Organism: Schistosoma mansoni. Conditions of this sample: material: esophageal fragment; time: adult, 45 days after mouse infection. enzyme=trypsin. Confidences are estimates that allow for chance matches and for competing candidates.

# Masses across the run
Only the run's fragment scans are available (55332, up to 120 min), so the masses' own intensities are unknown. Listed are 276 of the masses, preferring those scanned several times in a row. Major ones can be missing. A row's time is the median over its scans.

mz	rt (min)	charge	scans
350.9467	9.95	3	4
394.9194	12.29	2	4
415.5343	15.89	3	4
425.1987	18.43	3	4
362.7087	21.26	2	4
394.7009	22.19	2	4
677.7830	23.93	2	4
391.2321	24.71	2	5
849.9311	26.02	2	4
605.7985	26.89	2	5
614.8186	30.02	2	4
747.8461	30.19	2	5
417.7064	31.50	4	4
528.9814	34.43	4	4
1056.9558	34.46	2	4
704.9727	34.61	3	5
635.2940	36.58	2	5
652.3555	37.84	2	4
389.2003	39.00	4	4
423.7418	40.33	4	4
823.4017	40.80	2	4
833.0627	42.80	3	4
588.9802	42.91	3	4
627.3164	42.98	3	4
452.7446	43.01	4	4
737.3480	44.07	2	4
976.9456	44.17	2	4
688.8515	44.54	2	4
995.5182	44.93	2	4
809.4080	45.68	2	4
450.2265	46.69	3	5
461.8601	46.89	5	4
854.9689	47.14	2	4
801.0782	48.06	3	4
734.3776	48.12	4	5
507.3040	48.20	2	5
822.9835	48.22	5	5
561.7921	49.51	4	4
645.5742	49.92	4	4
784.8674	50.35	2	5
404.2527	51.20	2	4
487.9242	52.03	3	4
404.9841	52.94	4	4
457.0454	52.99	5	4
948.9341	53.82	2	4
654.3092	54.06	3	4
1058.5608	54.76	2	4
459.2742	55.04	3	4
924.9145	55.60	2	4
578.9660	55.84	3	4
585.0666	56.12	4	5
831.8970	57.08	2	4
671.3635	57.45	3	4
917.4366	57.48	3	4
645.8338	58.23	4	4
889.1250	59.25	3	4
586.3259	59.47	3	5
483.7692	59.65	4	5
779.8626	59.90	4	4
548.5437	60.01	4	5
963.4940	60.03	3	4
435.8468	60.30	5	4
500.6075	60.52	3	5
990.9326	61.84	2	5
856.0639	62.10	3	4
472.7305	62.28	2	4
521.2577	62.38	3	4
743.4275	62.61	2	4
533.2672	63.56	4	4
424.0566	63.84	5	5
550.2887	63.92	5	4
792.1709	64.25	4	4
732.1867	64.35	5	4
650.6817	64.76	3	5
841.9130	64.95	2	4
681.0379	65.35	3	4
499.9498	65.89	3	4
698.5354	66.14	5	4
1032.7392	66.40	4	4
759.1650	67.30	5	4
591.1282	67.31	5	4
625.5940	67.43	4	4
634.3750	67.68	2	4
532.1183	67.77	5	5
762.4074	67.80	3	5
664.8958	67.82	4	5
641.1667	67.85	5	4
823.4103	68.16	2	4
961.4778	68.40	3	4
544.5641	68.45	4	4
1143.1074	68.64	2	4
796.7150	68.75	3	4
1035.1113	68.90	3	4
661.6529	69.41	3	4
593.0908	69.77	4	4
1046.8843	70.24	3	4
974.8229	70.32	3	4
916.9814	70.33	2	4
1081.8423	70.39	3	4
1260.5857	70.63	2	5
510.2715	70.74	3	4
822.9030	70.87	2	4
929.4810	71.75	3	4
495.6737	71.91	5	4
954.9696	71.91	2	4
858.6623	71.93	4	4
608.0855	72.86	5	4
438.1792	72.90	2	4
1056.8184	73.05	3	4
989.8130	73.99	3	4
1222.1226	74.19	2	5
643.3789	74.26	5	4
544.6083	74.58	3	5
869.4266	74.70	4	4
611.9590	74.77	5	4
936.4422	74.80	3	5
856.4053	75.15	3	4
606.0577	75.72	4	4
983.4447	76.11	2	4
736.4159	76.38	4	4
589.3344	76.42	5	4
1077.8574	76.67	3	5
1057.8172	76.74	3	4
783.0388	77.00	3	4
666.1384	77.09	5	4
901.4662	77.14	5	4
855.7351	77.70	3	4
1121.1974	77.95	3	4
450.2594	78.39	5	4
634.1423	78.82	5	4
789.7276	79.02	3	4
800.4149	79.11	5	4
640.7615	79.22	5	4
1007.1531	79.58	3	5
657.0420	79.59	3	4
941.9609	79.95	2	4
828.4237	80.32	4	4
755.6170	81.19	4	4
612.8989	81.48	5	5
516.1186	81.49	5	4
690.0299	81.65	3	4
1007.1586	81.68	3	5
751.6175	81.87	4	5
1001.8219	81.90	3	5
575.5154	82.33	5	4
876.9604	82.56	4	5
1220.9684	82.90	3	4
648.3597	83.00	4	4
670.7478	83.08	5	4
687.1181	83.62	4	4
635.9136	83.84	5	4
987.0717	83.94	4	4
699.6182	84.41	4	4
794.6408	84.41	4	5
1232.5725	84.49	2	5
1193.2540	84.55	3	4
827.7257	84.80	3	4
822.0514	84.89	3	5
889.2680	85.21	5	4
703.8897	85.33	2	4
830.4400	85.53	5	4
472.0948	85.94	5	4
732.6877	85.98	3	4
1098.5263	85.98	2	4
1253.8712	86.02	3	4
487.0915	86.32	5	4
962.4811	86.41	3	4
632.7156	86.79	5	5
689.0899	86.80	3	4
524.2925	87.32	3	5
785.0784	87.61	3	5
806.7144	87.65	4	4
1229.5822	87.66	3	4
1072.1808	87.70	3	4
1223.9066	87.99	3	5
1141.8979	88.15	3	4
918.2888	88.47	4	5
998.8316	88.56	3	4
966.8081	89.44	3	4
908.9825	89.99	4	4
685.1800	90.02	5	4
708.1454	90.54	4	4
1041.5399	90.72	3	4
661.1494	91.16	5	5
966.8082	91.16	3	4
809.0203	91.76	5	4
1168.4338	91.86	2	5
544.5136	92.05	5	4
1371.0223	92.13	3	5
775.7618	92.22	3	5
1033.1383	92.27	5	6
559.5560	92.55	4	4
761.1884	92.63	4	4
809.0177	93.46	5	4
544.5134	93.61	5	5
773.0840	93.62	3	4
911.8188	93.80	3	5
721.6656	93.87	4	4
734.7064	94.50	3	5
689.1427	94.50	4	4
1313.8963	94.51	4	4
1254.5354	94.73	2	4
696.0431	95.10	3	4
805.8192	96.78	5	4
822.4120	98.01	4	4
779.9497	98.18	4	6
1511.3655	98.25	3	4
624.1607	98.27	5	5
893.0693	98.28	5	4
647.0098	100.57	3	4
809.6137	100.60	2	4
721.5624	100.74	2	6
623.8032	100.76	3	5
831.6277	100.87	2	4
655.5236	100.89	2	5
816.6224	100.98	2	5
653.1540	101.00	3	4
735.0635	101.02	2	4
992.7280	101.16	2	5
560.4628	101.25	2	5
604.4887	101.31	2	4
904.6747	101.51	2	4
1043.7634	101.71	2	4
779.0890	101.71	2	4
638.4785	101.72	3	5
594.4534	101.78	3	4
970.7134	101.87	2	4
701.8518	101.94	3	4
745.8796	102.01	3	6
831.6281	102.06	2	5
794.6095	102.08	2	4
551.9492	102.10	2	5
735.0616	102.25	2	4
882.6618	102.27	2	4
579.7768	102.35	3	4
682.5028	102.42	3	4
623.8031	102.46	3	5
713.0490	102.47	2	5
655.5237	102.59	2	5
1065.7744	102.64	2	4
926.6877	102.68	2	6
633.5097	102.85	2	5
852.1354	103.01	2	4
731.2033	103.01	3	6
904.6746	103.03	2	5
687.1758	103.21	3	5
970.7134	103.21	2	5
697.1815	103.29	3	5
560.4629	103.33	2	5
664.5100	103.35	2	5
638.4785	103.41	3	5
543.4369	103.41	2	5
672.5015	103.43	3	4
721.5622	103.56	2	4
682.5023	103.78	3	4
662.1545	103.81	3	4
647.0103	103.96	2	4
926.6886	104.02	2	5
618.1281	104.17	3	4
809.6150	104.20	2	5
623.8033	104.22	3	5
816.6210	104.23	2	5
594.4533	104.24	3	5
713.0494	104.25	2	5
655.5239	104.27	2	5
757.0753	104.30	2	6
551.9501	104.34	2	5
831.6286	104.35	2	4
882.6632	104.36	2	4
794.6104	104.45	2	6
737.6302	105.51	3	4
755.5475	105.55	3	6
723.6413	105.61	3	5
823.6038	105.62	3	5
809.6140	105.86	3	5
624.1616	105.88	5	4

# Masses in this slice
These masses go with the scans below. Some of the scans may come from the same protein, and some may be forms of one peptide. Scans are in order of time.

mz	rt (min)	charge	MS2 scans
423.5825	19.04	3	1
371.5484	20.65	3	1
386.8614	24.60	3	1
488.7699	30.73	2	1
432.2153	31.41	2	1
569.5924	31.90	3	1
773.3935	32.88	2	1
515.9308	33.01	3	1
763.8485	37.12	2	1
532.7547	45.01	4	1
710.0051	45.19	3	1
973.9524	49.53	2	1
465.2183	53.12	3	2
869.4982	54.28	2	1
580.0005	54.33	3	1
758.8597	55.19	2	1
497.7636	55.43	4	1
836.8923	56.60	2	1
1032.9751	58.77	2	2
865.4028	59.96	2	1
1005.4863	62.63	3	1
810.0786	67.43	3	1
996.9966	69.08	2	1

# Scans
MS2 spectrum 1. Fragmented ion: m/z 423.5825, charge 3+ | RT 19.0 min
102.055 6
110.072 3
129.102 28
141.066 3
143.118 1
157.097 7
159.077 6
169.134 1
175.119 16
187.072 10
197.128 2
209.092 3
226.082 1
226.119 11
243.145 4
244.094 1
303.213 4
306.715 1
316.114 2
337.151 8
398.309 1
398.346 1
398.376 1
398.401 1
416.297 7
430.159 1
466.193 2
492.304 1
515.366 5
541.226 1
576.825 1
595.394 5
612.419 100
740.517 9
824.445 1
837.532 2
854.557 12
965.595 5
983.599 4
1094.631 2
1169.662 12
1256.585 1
Candidate: VGEENKPVLKR
Match confidence: very strong, 99%
Explained peaks: 175.12: y1+, 303.21: y2+, 416.30: y3+, 515.37: y4+, 612.42: y5+, 306.72: y5++, 740.52: y6+, 854.56: y7+, 983.60: y8+, 492.30: y8++, 1169.66: y10+, 157.10: b2+, 1094.63: b10+, 595.39: y5-NH3+, 837.53: y7-NH3+, 965.60: y8-H2O+, 576.83: y10-NH3++, 129.10: a2+, 159.08: internal-GE-CO, 169.13: internal-PV-CO, 187.07: internal-GE, 197.13: internal-PV, 226.08: internal-EN-H2O, 243.15: internal-NK, 244.09: internal-EN, 316.11: internal-GEE, 430.16: internal-GEEN, 102.06: Imm-E

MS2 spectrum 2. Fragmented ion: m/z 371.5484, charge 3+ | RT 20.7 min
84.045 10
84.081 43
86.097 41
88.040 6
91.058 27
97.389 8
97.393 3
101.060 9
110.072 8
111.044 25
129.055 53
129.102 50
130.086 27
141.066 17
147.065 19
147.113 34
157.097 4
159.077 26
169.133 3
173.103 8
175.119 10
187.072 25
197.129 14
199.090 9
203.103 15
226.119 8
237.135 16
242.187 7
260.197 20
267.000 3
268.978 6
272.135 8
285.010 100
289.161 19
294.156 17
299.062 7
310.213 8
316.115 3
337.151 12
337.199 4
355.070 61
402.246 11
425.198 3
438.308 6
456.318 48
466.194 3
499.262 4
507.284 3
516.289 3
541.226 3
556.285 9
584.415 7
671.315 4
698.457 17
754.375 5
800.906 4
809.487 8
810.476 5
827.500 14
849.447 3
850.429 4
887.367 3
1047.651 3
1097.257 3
Relative to scan 1, the neutral mass is about 156.10 Da lighter. Recurring here: scan 1's b2+. Shifted by that mass: that scan's y2+ to 147.11 (y1+ here), y3+ to 260.20 (y2+ here), y5+ to 456.32 (y4+ here), y6+ to 584.42 (y5+ here), y7+ to 698.46 (y6+ here).
Candidate: VGEENKPVLK
Match confidence: very strong, 99%
Explained peaks: 147.11: y1+, 260.20: y2+, 456.32: y4+, 584.42: y5+, 698.46: y6+, 827.50: y7+, 507.28: y9++, 157.10: b2+, 754.38: b7+, 130.09: y1-NH3+, 242.19: y2-H2O+, 438.31: y4-H2O+, 809.49: y7-H2O+, 810.48: y7-NH3+, 129.10: a2+, 310.21: internal-PVL, 316.12: internal-GEE, 84.05: Imm-E-H2O, 84.08: Imm-K-NH3, 86.10: Imm-L/I

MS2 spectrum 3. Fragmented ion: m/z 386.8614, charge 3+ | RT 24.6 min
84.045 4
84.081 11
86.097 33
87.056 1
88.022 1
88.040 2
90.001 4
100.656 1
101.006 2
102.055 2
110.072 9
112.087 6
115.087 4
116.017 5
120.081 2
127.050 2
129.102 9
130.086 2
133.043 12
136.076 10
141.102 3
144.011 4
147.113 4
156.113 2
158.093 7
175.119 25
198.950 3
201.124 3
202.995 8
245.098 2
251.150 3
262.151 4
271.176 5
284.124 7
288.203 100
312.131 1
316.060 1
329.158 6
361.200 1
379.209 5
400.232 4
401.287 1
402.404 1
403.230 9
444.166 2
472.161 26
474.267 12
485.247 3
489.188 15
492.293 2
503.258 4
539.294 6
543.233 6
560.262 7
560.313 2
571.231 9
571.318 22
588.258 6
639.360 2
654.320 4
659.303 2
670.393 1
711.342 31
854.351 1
Candidate: C(+57.02)GDRVPADIR
Match confidence: very strong, 99%
Explained peaks: 175.12: y1+, 288.20: y2+, 403.23: y3+, 474.27: y4+, 571.32: y5+, 670.39: y6+, 489.19: b4+, 245.10: b4++, 588.26: b5+, 158.09: y1-NH3+, 271.18: y2-NH3+, 472.16: b4-NH3+, 571.23: b5-NH3+, 854.35: b8-NH3+, 133.04: a1+, 560.26: a5+, 284.12: internal-PAD, 329.16: internal-GDR, 86.10: Imm-L/I, 88.04: Imm-D, 112.09: Imm-R-NH3

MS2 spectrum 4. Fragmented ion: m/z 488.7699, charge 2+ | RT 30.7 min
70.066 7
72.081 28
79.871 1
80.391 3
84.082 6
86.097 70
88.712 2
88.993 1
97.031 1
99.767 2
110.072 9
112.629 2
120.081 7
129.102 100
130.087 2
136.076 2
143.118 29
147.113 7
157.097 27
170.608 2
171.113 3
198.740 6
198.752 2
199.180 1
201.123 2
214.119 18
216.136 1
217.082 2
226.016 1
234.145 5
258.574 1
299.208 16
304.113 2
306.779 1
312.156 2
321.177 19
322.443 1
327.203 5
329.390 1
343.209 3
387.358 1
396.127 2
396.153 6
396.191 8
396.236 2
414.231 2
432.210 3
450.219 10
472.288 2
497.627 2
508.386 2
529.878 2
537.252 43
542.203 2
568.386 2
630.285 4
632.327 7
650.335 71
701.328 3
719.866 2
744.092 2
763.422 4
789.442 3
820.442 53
Candidate: GVGIISESSK
Match confidence: very strong, 99%
Explained peaks: 147.11: y1+, 234.15: y2+, 321.18: y3+, 450.22: y4+, 537.25: y5+, 650.34: y6+, 763.42: y7+, 820.44: y8+, 157.10: b2+, 214.12: b3+, 327.20: b4+, 130.09: y1-NH3+, 216.14: y2-H2O+, 432.21: y4-H2O+, 632.33: y6-H2O+, 129.10: a2+, 299.21: a4+, 143.12: internal-GI-CO, 171.11: internal-GI, 201.12: internal-IS, 217.08: internal-SE, 304.11: internal-SES, 72.08: Imm-V, 84.08: Imm-K-NH3, 86.10: Imm-L/I

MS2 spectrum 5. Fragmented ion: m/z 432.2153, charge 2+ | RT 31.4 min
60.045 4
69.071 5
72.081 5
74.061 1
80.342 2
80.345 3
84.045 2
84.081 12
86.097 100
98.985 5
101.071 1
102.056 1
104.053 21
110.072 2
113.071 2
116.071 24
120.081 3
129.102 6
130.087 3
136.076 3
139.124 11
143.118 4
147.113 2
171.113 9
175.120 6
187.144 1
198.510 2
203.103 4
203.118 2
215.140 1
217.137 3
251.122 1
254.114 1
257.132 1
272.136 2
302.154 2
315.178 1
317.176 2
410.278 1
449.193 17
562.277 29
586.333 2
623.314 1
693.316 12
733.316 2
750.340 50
Candidate: IGMLC(+57.02)NR
Match confidence: very strong, 99%
Explained peaks: 175.12: y1+, 449.19: y3+, 562.28: y4+, 693.32: y5+, 750.34: y6+, 171.11: b2+, 302.15: b3+, 272.14: y2-NH3+, 733.32: y6-NH3+, 143.12: a2+, 86.10: Imm-L/I, 104.05: Imm-M

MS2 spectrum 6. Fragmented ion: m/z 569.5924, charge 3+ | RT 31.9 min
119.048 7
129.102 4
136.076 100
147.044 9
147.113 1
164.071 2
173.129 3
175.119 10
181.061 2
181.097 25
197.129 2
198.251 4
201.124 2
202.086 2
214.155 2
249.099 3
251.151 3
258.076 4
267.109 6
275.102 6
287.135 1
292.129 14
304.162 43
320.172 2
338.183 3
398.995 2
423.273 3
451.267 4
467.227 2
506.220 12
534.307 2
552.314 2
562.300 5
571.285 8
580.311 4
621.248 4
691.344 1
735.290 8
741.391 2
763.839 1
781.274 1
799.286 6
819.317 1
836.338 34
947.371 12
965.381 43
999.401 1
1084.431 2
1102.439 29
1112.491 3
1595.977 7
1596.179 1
Candidate: YQLSIHETNDSDER
Match confidence: very strong, 99%
Explained peaks: 175.12: y1+, 304.16: y2+, 506.22: y4+, 621.25: y5+, 735.29: y6+, 836.34: y7+, 965.38: y8+, 1102.44: y9+, 292.13: b2+, 287.14: y2-NH3+, 819.32: y7-NH3+, 947.37: y8-H2O+, 1084.43: y9-H2O+, 763.84: y13-NH3++, 275.10: b2-NH3+, 173.13: internal-LS-CO, 201.12: internal-LS, 249.10: internal-HE-H2O, 251.15: internal-IH, 267.11: internal-HE, 320.17: internal-SIH-H2O, 338.18: internal-SIH, 451.27: internal-LSIH, 467.23: internal-SIHE, 136.08: Imm-Y

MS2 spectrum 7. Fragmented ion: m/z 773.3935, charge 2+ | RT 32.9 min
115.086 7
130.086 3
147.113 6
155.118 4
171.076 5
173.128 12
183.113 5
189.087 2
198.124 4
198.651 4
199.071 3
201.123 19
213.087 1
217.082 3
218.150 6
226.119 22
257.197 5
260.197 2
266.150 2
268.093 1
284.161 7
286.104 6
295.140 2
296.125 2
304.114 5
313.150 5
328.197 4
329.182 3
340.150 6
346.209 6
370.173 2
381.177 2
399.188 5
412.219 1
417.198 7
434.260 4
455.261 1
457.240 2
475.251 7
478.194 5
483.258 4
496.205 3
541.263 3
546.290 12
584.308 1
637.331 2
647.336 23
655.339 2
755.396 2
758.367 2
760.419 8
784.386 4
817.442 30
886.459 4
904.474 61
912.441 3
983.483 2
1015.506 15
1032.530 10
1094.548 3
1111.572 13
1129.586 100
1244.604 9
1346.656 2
Candidate: LSTDPQSGLTAEQAK
Match confidence: very strong, 99%
Explained peaks: 147.11: y1+, 218.15: y2+, 346.21: y3+, 475.25: y4+, 546.29: y5+, 647.34: y6+, 760.42: y7+, 817.44: y8+, 904.47: y9+, 1032.53: y10+, 1129.59: y11+, 1244.60: y12+, 201.12: b2+, 417.20: b4+, 130.09: y1-NH3+, 328.20: y3-H2O+, 329.18: y3-NH3+, 457.24: y4-H2O+, 886.46: y9-H2O+, 1015.51: y10-NH3+, 1111.57: y11-H2O+, 183.11: b2-H2O+, 284.16: b3-H2O+, 399.19: b4-H2O+, 173.13: a2+, 171.08: internal-ST-H2O, 189.09: internal-ST, 198.12: internal-PQ-CO, 199.07: internal-TD-H2O, 213.09: internal-DP, 217.08: internal-TD, 226.12: internal-PQ, 286.10: internal-STD-H2O, 295.14: internal-PQS-H2O, 304.11: internal-STD, 313.15: internal-PQS, 370.17: internal-PQSG, 483.26: internal-PQSGL, 584.31: internal-PQSGLT

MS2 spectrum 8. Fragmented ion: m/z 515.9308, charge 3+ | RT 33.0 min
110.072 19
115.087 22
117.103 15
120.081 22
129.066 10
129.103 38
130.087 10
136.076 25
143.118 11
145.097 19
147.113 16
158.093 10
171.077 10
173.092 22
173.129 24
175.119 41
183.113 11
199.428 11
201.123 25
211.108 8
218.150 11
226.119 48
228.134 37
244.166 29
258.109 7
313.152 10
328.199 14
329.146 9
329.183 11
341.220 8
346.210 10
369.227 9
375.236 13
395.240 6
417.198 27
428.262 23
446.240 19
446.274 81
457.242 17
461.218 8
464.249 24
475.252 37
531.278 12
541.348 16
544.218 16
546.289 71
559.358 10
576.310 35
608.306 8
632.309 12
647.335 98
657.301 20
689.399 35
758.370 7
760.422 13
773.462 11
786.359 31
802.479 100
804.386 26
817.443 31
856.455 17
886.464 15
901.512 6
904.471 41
Same neutral mass as scan 7, in a different charge state and at about the same time. Recurring here: scan 7's y2+, y3+, y4+, y5+, y6+, y7+, y8+ and y9+.
Candidate: LSTDPQSGLTAEQAK
Match confidence: very strong, 99%
Explained peaks: 147.11: y1+, 218.15: y2+, 346.21: y3+, 475.25: y4+, 546.29: y5+, 647.34: y6+, 760.42: y7+, 817.44: y8+, 904.47: y9+, 201.12: b2+, 417.20: b4+, 786.36: b8+, 129.10: y1-H2O+, 130.09: y1-NH3+, 328.20: y3-H2O+, 329.18: y3-NH3+, 457.24: y4-H2O+, 886.46: y9-H2O+, 183.11: b2-H2O+, 173.13: a2+, 758.37: a8+, 313.15: internal-PQS, 329.15: internal-AEQ

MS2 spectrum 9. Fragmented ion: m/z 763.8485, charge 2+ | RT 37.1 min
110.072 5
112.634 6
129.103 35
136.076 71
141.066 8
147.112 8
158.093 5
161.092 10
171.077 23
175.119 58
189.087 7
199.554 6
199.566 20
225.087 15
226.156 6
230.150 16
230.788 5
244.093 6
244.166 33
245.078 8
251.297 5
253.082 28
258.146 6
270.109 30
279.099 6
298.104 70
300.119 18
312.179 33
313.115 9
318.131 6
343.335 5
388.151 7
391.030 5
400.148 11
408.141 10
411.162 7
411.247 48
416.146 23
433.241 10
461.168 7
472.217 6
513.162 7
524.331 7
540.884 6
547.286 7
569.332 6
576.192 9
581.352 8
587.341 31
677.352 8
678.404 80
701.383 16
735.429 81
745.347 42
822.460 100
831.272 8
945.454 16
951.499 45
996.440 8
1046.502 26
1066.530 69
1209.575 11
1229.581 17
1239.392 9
Candidate: TSEYTN(+0.98)ENPLETK
Match confidence: strong, 95%
Explained peaks: 147.11: y1+, 587.34: y5+, 701.38: y6+, 945.45: y8+, 1046.50: y9+, 1209.58: y10+, 189.09: b2+, 318.13: b3+, 129.10: y1-H2O+, 230.15: y2-H2O+, 569.33: y5-H2O+, 171.08: b2-H2O+, 300.12: b3-H2O+, 161.09: a2+, 136.08: Imm-Y

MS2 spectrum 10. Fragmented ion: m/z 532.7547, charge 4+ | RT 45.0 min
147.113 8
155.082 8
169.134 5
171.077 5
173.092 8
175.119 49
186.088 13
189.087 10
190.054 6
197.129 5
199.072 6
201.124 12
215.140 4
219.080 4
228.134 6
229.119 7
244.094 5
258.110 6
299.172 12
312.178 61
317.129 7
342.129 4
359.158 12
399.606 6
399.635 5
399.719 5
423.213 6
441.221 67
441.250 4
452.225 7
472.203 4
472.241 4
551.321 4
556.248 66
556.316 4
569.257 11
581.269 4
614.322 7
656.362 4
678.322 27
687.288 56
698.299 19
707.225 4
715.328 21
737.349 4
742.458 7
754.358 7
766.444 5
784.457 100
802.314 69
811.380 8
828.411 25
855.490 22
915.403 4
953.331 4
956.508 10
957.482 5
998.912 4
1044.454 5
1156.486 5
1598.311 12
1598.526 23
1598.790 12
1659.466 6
Candidate: KDDLNELKQELDMDEHR
Match confidence: very strong, 99%
Explained peaks: 175.12: y1+, 312.18: y2+, 441.22: y3+, 556.25: y4+, 186.09: y4+++, 687.29: y5+, 802.31: y6+, 915.40: y7+, 359.16: b3+, 472.24: b4+, 715.33: b6+, 828.41: b7+, 956.51: b8+, 423.21: y3-H2O+, 342.13: b3-NH3+, 171.08: b3-H2O++, 569.26: b5-NH3+, 698.30: b6-NH3+, 811.38: b7-NH3+, 201.12: internal-DL-CO, 228.13: internal-LN, 229.12: internal-DL, 244.09: internal-NE, 258.11: internal-QE, 472.20: internal-DLNE

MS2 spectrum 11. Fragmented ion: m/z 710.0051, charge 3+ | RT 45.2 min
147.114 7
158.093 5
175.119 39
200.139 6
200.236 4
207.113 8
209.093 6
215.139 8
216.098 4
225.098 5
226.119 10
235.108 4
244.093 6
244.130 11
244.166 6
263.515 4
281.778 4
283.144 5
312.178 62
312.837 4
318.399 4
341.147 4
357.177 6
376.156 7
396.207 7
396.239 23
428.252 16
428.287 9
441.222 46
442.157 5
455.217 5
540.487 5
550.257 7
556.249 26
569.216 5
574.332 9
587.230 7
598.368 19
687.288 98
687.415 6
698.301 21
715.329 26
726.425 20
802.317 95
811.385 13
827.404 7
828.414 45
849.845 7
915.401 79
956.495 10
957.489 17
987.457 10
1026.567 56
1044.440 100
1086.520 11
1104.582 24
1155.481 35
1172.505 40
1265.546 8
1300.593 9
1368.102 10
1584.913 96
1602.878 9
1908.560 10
The same neutral mass as scan 10, in a different charge state and at about the same time. Shared peaks include scan 10's b8+, y1+, y2+, y3+, y4+, y5+, y6+ and y7+.
Candidate: KDDLNELKQELDMDEHR
Match confidence: very strong, 99%
Explained peaks: 175.12: y1+, 312.18: y2+, 441.22: y3+, 556.25: y4+, 687.29: y5+, 802.32: y6+, 915.40: y7+, 1044.44: y8+, 1172.51: y9+, 1300.59: y10+, 244.13: b2+, 715.33: b6+, 828.41: b7+, 956.50: b8+, 158.09: y1-NH3+, 1155.48: y9-NH3+, 226.12: b2-H2O+, 341.15: b3-H2O+, 455.22: b4-NH3+, 698.30: b6-NH3+, 811.39: b7-NH3+, 216.10: internal-NE-CO, 244.09: internal-NE, 357.18: internal-LNE
Likely interfering peptide: RSQLIQYSQPNQINLTAR (3+), giving 574.33: y5+, 598.37: b5+, 687.42: y6+, 726.43: b6+, 1026.57: y9+, 1104.58: b9+

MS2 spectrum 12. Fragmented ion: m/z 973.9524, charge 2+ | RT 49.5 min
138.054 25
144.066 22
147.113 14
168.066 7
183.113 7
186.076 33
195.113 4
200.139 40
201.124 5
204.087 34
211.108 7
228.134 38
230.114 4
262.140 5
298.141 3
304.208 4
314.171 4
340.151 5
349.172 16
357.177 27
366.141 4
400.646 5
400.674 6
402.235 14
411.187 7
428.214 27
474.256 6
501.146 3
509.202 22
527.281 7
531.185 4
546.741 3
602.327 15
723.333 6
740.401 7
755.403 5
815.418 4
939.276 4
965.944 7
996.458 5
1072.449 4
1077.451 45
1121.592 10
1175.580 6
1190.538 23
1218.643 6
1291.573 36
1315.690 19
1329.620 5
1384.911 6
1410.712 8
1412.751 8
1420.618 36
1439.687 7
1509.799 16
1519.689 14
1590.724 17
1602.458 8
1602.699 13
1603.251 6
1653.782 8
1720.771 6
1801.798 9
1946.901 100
Candidate: no reliable match

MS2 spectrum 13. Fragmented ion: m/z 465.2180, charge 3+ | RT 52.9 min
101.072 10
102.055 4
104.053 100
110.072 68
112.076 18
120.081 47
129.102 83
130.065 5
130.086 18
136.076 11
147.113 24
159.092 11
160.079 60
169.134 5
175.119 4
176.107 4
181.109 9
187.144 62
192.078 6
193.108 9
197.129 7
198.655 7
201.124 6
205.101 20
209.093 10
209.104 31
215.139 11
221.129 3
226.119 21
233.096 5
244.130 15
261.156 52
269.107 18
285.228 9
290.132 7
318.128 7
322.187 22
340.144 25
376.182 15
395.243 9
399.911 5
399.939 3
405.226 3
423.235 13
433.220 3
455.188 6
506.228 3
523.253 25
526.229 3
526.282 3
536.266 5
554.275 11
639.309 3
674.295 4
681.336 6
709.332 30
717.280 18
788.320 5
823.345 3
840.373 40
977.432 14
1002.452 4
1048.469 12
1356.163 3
Candidate: MTIAHMWFDNK
Match confidence: very strong, 99%
Explained peaks: 147.11: y1+, 261.16: y2+, 376.18: y3+, 523.25: y4+, 709.33: y5+, 840.37: y6+, 977.43: y7+, 1048.47: y8+, 233.10: b2+, 554.28: b5+, 129.10: y1-H2O+, 130.09: y1-NH3+, 244.13: y2-NH3+, 506.23: y4-NH3+, 823.35: y6-NH3+, 536.27: b5-H2O+, 205.10: a2+, 526.28: a5+, 181.11: internal-AH-CO, 187.14: internal-TI-CO, 197.13: internal-TI-H2O, 209.10: internal-AH, 215.14: internal-TI, 269.11: internal-HM, 290.13: internal-MW-CO, 318.13: internal-MW, 322.19: internal-IAH, 340.14: internal-AHM, 423.24: internal-TIAH, 455.19: internal-HMW, 104.05: Imm-M, 110.07: Imm-H, 120.08: Imm-F, 159.09: Imm-W

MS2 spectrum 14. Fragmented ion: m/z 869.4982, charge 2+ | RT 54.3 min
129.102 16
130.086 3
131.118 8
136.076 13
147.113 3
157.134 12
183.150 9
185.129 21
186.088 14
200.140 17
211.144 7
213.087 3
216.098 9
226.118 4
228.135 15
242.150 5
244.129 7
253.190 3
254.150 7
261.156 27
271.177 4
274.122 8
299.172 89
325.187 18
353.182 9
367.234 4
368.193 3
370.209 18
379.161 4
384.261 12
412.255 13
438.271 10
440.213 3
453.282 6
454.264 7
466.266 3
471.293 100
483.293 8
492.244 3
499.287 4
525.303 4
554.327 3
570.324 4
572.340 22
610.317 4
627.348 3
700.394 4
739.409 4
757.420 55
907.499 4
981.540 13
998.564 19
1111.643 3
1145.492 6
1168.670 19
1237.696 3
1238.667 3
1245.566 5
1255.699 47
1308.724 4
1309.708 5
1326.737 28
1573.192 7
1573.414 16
Candidate: IANLASGLQIGQTPINK
Match confidence: very strong, 99%
Explained peaks: 147.11: y1+, 261.16: y2+, 471.29: y4+, 572.34: y5+, 700.39: y6+, 757.42: y7+, 998.56: y9+, 1111.64: y10+, 1168.67: y11+, 1255.70: y12+, 1326.74: y13+, 185.13: b2+, 299.17: b3+, 412.26: b4+, 483.29: b5+, 570.32: b6+, 627.35: b7+, 129.10: y1-H2O+, 130.09: y1-NH3+, 244.13: y2-NH3+, 453.28: y4-H2O+, 454.26: y4-NH3+, 554.33: y5-H2O+, 739.41: y7-H2O+, 981.54: y9-NH3+, 1237.70: y12-H2O+, 1238.67: y12-NH3+, 1308.72: y13-H2O+, 1309.71: y13-NH3+, 466.27: b5-NH3+, 610.32: b7-NH3+, 157.13: a2+, 271.18: a3+, 384.26: a4+, 183.15: internal-PI-CO, 186.09: internal-AN, 200.14: internal-NL-CO, 211.14: internal-PI, 216.10: internal-ASG, 228.14: internal-NL, 242.15: internal-LQ, 325.19: internal-PIN, 370.21: internal-ANLA

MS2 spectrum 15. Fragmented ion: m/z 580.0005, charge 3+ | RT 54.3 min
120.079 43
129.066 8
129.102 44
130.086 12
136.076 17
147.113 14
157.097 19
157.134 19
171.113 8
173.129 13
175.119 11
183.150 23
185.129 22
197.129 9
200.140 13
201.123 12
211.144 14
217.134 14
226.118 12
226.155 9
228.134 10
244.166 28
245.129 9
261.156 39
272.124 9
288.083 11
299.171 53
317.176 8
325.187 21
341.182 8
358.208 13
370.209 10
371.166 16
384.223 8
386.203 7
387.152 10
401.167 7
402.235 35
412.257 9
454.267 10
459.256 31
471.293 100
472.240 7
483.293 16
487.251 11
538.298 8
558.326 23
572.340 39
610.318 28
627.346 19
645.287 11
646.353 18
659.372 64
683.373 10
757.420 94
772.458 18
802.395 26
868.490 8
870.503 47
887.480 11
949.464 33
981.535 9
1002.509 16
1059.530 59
The same neutral mass as scan 14, at another charge and at about the same time. The peaks in common include scan 14's b4+, b5+, b7+, y1+, y2+, y4+, y5+ and y7+.
Candidate: IANLASGLQIGQTPINK
Match confidence: very strong, 99%
Explained peaks: 147.11: y1+, 261.16: y2+, 471.29: y4+, 572.34: y5+, 757.42: y7+, 870.50: y8+, 185.13: b2+, 299.17: b3+, 412.26: b4+, 483.29: b5+, 627.35: b7+, 868.49: b9+, 129.10: y1-H2O+, 130.09: y1-NH3+, 454.27: y4-NH3+, 683.37: y6-NH3+, 370.21: y7-H2O++, 981.54: y9-NH3+, 610.32: b7-NH3+, 157.13: a2+, 171.11: internal-GL, 183.15: internal-PI-CO, 200.14: internal-NL-CO, 211.14: internal-PI, 228.13: internal-NL, 325.19: internal-PIN, 386.20: internal-NLAS

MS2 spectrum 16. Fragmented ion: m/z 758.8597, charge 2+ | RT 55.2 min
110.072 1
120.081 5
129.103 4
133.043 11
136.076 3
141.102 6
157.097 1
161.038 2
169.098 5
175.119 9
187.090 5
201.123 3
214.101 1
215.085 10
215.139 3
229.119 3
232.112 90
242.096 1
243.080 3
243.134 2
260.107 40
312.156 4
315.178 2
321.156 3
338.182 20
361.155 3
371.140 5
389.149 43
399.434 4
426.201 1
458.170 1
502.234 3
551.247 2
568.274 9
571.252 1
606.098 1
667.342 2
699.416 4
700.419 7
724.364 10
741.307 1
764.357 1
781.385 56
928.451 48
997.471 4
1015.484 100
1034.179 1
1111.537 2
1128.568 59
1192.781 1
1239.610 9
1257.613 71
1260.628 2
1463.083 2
Candidate: C(+57.02)VELSFGGVTEYR
Match confidence: very strong, 99%
Explained peaks: 175.12: y1+, 338.18: y2+, 568.27: y4+, 667.34: y5+, 724.36: y6+, 781.39: y7+, 928.45: y8+, 1015.48: y9+, 1128.57: y10+, 1257.61: y11+, 260.11: b2+, 389.15: b3+, 502.23: b4+, 321.16: y2-NH3+, 551.25: y4-NH3+, 764.36: y7-NH3+, 997.47: y9-H2O+, 1111.54: y10-NH3+, 1239.61: y11-H2O+, 242.10: b2-H2O+, 371.14: b3-H2O+, 571.25: b5-H2O+, 133.04: a1+, 232.11: a2+, 361.16: a3+, 129.10: internal-GV-CO, 157.10: internal-GV, 201.12: internal-LS, 215.14: internal-EL-CO, 229.12: internal-VE, 243.13: internal-EL, 120.08: Imm-F, 136.08: Imm-Y

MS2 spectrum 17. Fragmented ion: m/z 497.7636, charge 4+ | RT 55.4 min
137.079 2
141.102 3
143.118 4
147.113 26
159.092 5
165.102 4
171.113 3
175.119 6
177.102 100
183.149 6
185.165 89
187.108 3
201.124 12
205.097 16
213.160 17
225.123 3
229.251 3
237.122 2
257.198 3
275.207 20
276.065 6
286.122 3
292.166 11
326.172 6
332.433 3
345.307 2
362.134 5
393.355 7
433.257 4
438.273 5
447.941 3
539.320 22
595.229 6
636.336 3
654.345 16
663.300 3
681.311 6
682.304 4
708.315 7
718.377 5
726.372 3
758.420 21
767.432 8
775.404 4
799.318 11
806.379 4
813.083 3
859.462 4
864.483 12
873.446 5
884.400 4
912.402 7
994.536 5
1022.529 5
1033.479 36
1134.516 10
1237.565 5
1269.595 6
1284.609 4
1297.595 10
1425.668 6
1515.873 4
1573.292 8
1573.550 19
Candidate: VLGFC(+57.02)DYRLPLDTYKK
Match confidence: very strong, 99%
Explained peaks: 147.11: y1+, 275.21: y2+, 438.27: y3+, 539.32: y4+, 654.35: y5+, 767.43: y6+, 864.48: y7+, 213.16: b2+, 257.20: y2-H2O+, 636.34: y5-H2O+, 185.17: a2+, 326.17: internal-PLD, 433.26: internal-YRL, 595.23: internal-C(+57.02)DYR, 718.38: internal-PLDTYK

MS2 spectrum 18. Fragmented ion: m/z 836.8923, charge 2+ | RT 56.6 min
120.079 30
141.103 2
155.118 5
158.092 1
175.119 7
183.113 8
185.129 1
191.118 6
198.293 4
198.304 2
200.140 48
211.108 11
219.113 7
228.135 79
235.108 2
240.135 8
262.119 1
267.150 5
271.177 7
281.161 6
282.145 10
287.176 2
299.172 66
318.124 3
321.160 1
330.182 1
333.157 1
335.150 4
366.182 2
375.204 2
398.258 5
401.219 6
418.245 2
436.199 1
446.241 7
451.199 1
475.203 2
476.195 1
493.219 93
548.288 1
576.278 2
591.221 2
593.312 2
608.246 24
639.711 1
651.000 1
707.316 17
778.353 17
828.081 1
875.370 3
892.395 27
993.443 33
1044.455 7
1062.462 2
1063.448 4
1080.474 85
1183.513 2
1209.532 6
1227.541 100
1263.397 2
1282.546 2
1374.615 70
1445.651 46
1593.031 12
Candidate: NLAFFSTNAVDGTC(+57.02)R
Match confidence: very strong, 99%
Explained peaks: 175.12: y1+, 335.15: y2+, 436.20: y3+, 493.22: y4+, 608.25: y5+, 707.32: y6+, 778.35: y7+, 892.40: y8+, 993.44: y9+, 1080.47: y10+, 1227.54: y11+, 1374.62: y12+, 1445.65: y13+, 228.14: b2+, 299.17: b3+, 446.24: b4+, 593.31: b5+, 158.09: y1-NH3+, 318.12: y2-NH3+, 476.20: y4-NH3+, 591.22: y5-NH3+, 875.37: y8-NH3+, 1062.46: y10-H2O+, 1063.45: y10-NH3+, 1209.53: y11-H2O+, 211.11: b2-NH3+, 281.16: b3-H2O+, 282.15: b3-NH3+, 576.28: b5-NH3+, 200.14: a2+, 271.18: a3+, 418.25: a4+, 185.13: internal-LA, 191.12: internal-AF-CO, 219.11: internal-AF, 235.11: internal-FS, 366.18: internal-AFF, 120.08: Imm-F

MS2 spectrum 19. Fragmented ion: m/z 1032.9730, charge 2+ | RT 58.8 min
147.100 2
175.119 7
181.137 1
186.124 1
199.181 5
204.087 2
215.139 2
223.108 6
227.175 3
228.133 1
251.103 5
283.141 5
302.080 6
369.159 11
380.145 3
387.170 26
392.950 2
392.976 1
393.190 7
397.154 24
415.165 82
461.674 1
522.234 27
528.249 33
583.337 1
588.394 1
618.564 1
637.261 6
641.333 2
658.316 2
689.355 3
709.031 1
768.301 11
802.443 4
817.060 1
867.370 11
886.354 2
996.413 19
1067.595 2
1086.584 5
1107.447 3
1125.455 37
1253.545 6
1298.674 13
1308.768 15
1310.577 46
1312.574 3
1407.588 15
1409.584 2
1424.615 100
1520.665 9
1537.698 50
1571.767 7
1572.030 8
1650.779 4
Candidate: C(+39.99)GTILINGKEEVMDESMR
Match confidence: moderate, 70%
Close rivals: another sequence or form (very weak, 30%)
Explained peaks: 175.12: y1+, 393.19: y3+, 522.23: y4+, 637.26: y5+, 768.30: y6+, 867.37: y7+, 996.41: y8+, 1125.46: y9+, 1253.55: y10+, 1310.58: y11+, 1424.62: y12+, 1537.70: y13+, 1650.78: y14+, 302.08: b3+, 415.17: b4+, 528.25: b5+, 641.33: b6+, 1107.45: y9-H2O+, 1407.59: y12-NH3+, 1520.67: y13-NH3+, 397.15: b4-H2O+, 387.17: a4+, 186.12: internal-GK, 199.18: internal-IL-CO, 215.14: internal-TI, 227.18: internal-IL, 228.13: internal-IN

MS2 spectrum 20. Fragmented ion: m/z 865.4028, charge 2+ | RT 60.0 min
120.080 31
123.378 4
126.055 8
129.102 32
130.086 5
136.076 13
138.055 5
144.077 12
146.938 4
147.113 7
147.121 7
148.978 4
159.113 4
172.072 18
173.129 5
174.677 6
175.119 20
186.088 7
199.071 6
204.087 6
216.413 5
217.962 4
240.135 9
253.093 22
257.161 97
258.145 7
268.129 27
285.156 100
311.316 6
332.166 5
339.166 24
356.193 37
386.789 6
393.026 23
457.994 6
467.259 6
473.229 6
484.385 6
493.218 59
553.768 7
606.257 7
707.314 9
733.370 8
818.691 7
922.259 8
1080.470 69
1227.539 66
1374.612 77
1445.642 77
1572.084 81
Relative to scan 18, the neutral mass is about 57.02 Da heavier. The peaks in common include that scan's y1+, y4+, y6+, y10+, y11+, y12+ and y13+. Moved by the same mass: scan 18's b2+ to 285.16, b3+ to 356.19.
Candidate: (+57.02)-NLAFFSTNAVDGTC(+57.02)R
Match confidence: moderate, 65%
Close rivals: another sequence or form (very weak, 35%)
Explained peaks: 175.12: y1+, 493.22: y4+, 707.31: y6+, 1080.47: y10+, 1227.54: y11+, 1374.61: y12+, 1445.64: y13+, 172.07: b1+, 285.16: b2+, 356.19: b3+, 268.13: b2-NH3+, 339.17: b3-NH3+, 144.08: a1+, 257.16: a2+, 186.09: internal-NA, 120.08: Imm-F

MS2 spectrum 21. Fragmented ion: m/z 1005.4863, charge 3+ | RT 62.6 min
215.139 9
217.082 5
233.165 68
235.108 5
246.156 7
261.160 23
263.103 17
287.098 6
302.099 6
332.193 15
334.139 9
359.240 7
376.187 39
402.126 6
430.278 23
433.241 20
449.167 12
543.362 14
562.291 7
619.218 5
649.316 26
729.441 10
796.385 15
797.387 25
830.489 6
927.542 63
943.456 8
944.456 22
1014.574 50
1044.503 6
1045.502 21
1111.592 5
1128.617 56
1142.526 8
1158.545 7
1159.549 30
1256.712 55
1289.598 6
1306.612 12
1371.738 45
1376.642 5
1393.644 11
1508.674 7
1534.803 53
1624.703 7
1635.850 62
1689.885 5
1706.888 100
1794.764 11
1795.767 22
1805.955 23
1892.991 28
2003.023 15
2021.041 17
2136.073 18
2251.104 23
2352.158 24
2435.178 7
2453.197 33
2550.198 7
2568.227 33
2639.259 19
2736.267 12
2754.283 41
Candidate: IFDADTTDDQSVATYDKNSPTWIALAR
Match confidence: very strong, 99%
Explained peaks: 246.16: y2+, 359.24: y3+, 430.28: y4+, 543.36: y5+, 729.44: y6+, 830.49: y7+, 927.54: y8+, 1014.57: y9+, 1128.62: y10+, 1256.71: y11+, 1371.74: y12+, 1534.80: y13+, 1635.85: y14+, 1706.89: y15+, 1805.96: y16+, 1892.99: y17+, 2021.04: y18+, 2136.07: y19+, 2251.10: y20+, 2352.16: y21+, 2453.20: y22+, 2568.23: y23+, 2639.26: y24+, 2754.28: y25+, 261.16: b2+, 376.19: b3+, 1111.59: y10-NH3+, 2003.02: y18-H2O+, 2435.18: y22-H2O+, 2550.20: y23-H2O+, 2736.27: y25-H2O+, 1376.64: b25-NH3++, 233.17: a2+, 217.08: internal-DT, 235.11: internal-FD-CO, 263.10: internal-FD, 302.10: internal-DAD, 334.14: internal-FDA, 449.17: internal-FDAD

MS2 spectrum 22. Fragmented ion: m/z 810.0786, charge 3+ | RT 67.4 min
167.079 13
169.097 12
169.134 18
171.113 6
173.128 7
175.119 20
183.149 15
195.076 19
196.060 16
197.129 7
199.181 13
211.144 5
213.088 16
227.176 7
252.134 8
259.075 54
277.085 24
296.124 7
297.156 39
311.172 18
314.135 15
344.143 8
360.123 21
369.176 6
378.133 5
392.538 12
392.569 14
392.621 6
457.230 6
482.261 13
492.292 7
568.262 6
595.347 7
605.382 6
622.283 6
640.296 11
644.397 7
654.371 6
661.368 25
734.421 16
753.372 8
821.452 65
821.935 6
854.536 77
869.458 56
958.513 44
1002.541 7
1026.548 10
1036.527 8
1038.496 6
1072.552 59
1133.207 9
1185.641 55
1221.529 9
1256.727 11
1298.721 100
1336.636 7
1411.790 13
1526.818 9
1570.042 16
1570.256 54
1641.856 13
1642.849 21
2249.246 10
Candidate: EM(+15.99)TPAQIDDILLNHSEIVFAR
Match confidence: very strong, 99%
Explained peaks: 175.12: y1+, 492.29: y4+, 605.38: y5+, 734.42: y6+, 821.45: y7+, 958.51: y8+, 1072.55: y9+, 1185.64: y10+, 1298.72: y11+, 1411.79: y12+, 1526.82: y13+, 1641.86: y14+, 277.09: b2+, 378.13: b3+, 869.46: y15-NH3++, 213.09: b2-CH4SO+, 259.08: b2-H2O+, 314.14: b3-CH4SO+, 360.12: b3-H2O+, 169.10: internal-PA, 199.18: internal-IL-CO, 227.18: internal-IL, 297.16: internal-PAQ, 344.14: internal-IDD, 457.23: internal-IDDI, 640.30: internal-PAQIDD, 1642.85: y14+ isotope

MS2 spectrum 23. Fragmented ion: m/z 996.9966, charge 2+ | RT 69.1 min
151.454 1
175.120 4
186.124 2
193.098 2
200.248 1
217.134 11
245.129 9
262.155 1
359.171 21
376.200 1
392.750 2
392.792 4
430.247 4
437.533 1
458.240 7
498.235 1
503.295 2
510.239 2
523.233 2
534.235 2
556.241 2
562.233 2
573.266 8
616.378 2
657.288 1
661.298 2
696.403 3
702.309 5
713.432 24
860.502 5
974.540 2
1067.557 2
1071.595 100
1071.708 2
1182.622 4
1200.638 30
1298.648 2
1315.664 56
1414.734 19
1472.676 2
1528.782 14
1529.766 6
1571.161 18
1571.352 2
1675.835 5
Candidate: GYPFNVDEPNFPLTNLR
Match confidence: very strong, 99%
Explained peaks: 175.12: y1+, 503.30: y4+, 616.38: y5+, 713.43: y6+, 860.50: y7+, 974.54: y8+, 1071.60: y9+, 1200.64: y10+, 1315.66: y11+, 1414.73: y12+, 1528.78: y13+, 1675.84: y14+, 696.40: y6-NH3+, 1182.62: y10-H2O+, 1298.65: y11-NH3+, 562.23: b5-NH3+, 661.30: b6-NH3+, 1472.68: b13-H2O+, 193.10: a2+, 217.13: internal-PF-CO, 245.13: internal-PF, 359.17: internal-PFN, 458.24: internal-PFNV, 573.27: internal-PFNVD, 702.31: internal-PFNVDE

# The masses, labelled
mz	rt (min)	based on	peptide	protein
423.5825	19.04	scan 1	VGEENKPVLKR	Sodium/potassium-transporting ATPase subunit alpha (A0A3Q0KLP2)
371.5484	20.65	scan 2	VGEENKPVLK	Sodium/potassium-transporting ATPase subunit alpha (A0A3Q0KLP2)
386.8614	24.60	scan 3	C(+57.02)GDRVPADIR	Sodium/potassium-transporting ATPase subunit alpha (A0A3Q0KLP2)
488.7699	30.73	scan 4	GVGIISESSK	Sodium/potassium-transporting ATPase subunit alpha (A0A3Q0KLP2)
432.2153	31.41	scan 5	IGMLC(+57.02)NR	Sodium/potassium-transporting ATPase subunit alpha (A0A3Q0KLP2)
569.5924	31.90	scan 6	YQLSIHETNDSDER	Sodium/potassium-transporting ATPase subunit alpha (A0A3Q0KLP2)
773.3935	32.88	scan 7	LSTDPQSGLTAEQAK	Sodium/potassium-transporting ATPase subunit alpha (A0A3Q0KLP2)
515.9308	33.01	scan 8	LSTDPQSGLTAEQAK	Sodium/potassium-transporting ATPase subunit alpha (A0A3Q0KLP2)
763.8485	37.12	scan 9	TSEYTN(+0.98)ENPLETK	Sodium/potassium-transporting ATPase subunit alpha (A0A3Q0KLP2)
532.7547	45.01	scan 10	KDDLNELKQELDMDEHR	Sodium/potassium-transporting ATPase subunit alpha (A0A3Q0KLP2)
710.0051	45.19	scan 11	KDDLNELKQELDMDEHR	Sodium/potassium-transporting ATPase subunit alpha (A0A3Q0KLP2)
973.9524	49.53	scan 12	not assigned	-
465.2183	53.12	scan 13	MTIAHMWFDNK	Sodium/potassium-transporting ATPase subunit alpha (A0A3Q0KLP2)
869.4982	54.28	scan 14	IANLASGLQIGQTPINK	Sodium/potassium-transporting ATPase subunit alpha (A0A3Q0KLP2)
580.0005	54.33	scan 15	IANLASGLQIGQTPINK	Sodium/potassium-transporting ATPase subunit alpha (A0A3Q0KLP2)
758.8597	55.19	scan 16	C(+57.02)VELSFGGVTEYR	Sodium/potassium-transporting ATPase subunit alpha (A0A3Q0KLP2)
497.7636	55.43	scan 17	VLGFC(+57.02)DYRLPLDTYKK	Sodium/potassium-transporting ATPase subunit alpha (A0A3Q0KLP2)
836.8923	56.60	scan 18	NLAFFSTNAVDGTC(+57.02)R	Sodium/potassium-transporting ATPase subunit alpha (A0A3Q0KLP2)
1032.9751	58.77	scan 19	C(+39.99)GTILINGKEEVMDESMR (uncertain)	Sodium/potassium-transporting ATPase subunit alpha (A0A3Q0KLP2), if the peptide is right
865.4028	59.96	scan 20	(+57.02)-NLAFFSTNAVDGTC(+57.02)R (uncertain)	Sodium/potassium-transporting ATPase subunit alpha (A0A3Q0KLP2), if the peptide is right
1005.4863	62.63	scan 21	IFDADTTDDQSVATYDKNSPTWIALAR	Sodium/potassium-transporting ATPase subunit alpha (A0A3Q0KLP2)
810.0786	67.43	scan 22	EM(+15.99)TPAQIDDILLNHSEIVFAR	Sodium/potassium-transporting ATPase subunit alpha (A0A3Q0KLP2)
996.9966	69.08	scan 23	GYPFNVDEPNFPLTNLR	Sodium/potassium-transporting ATPase subunit alpha (A0A3Q0KLP2)

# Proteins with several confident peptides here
- Scans 1, 2, 3, 4, 5, 6, 7, 8, 9, 10, 11, 13, 14, 15, 16, 17, 18, 21, 22 and 23: 17 peptides of Sodium/potassium-transporting ATPase subunit alpha (A0A3Q0KLP2). These scans cover residues 25-41, 51-65, 191-200, 224-251, 266-282, 382-426, 431-441, 455-467, 484-497, 547-579, 625-634 and 667-687 of its 1019 residues. Scans 19 and 20 may belong here too.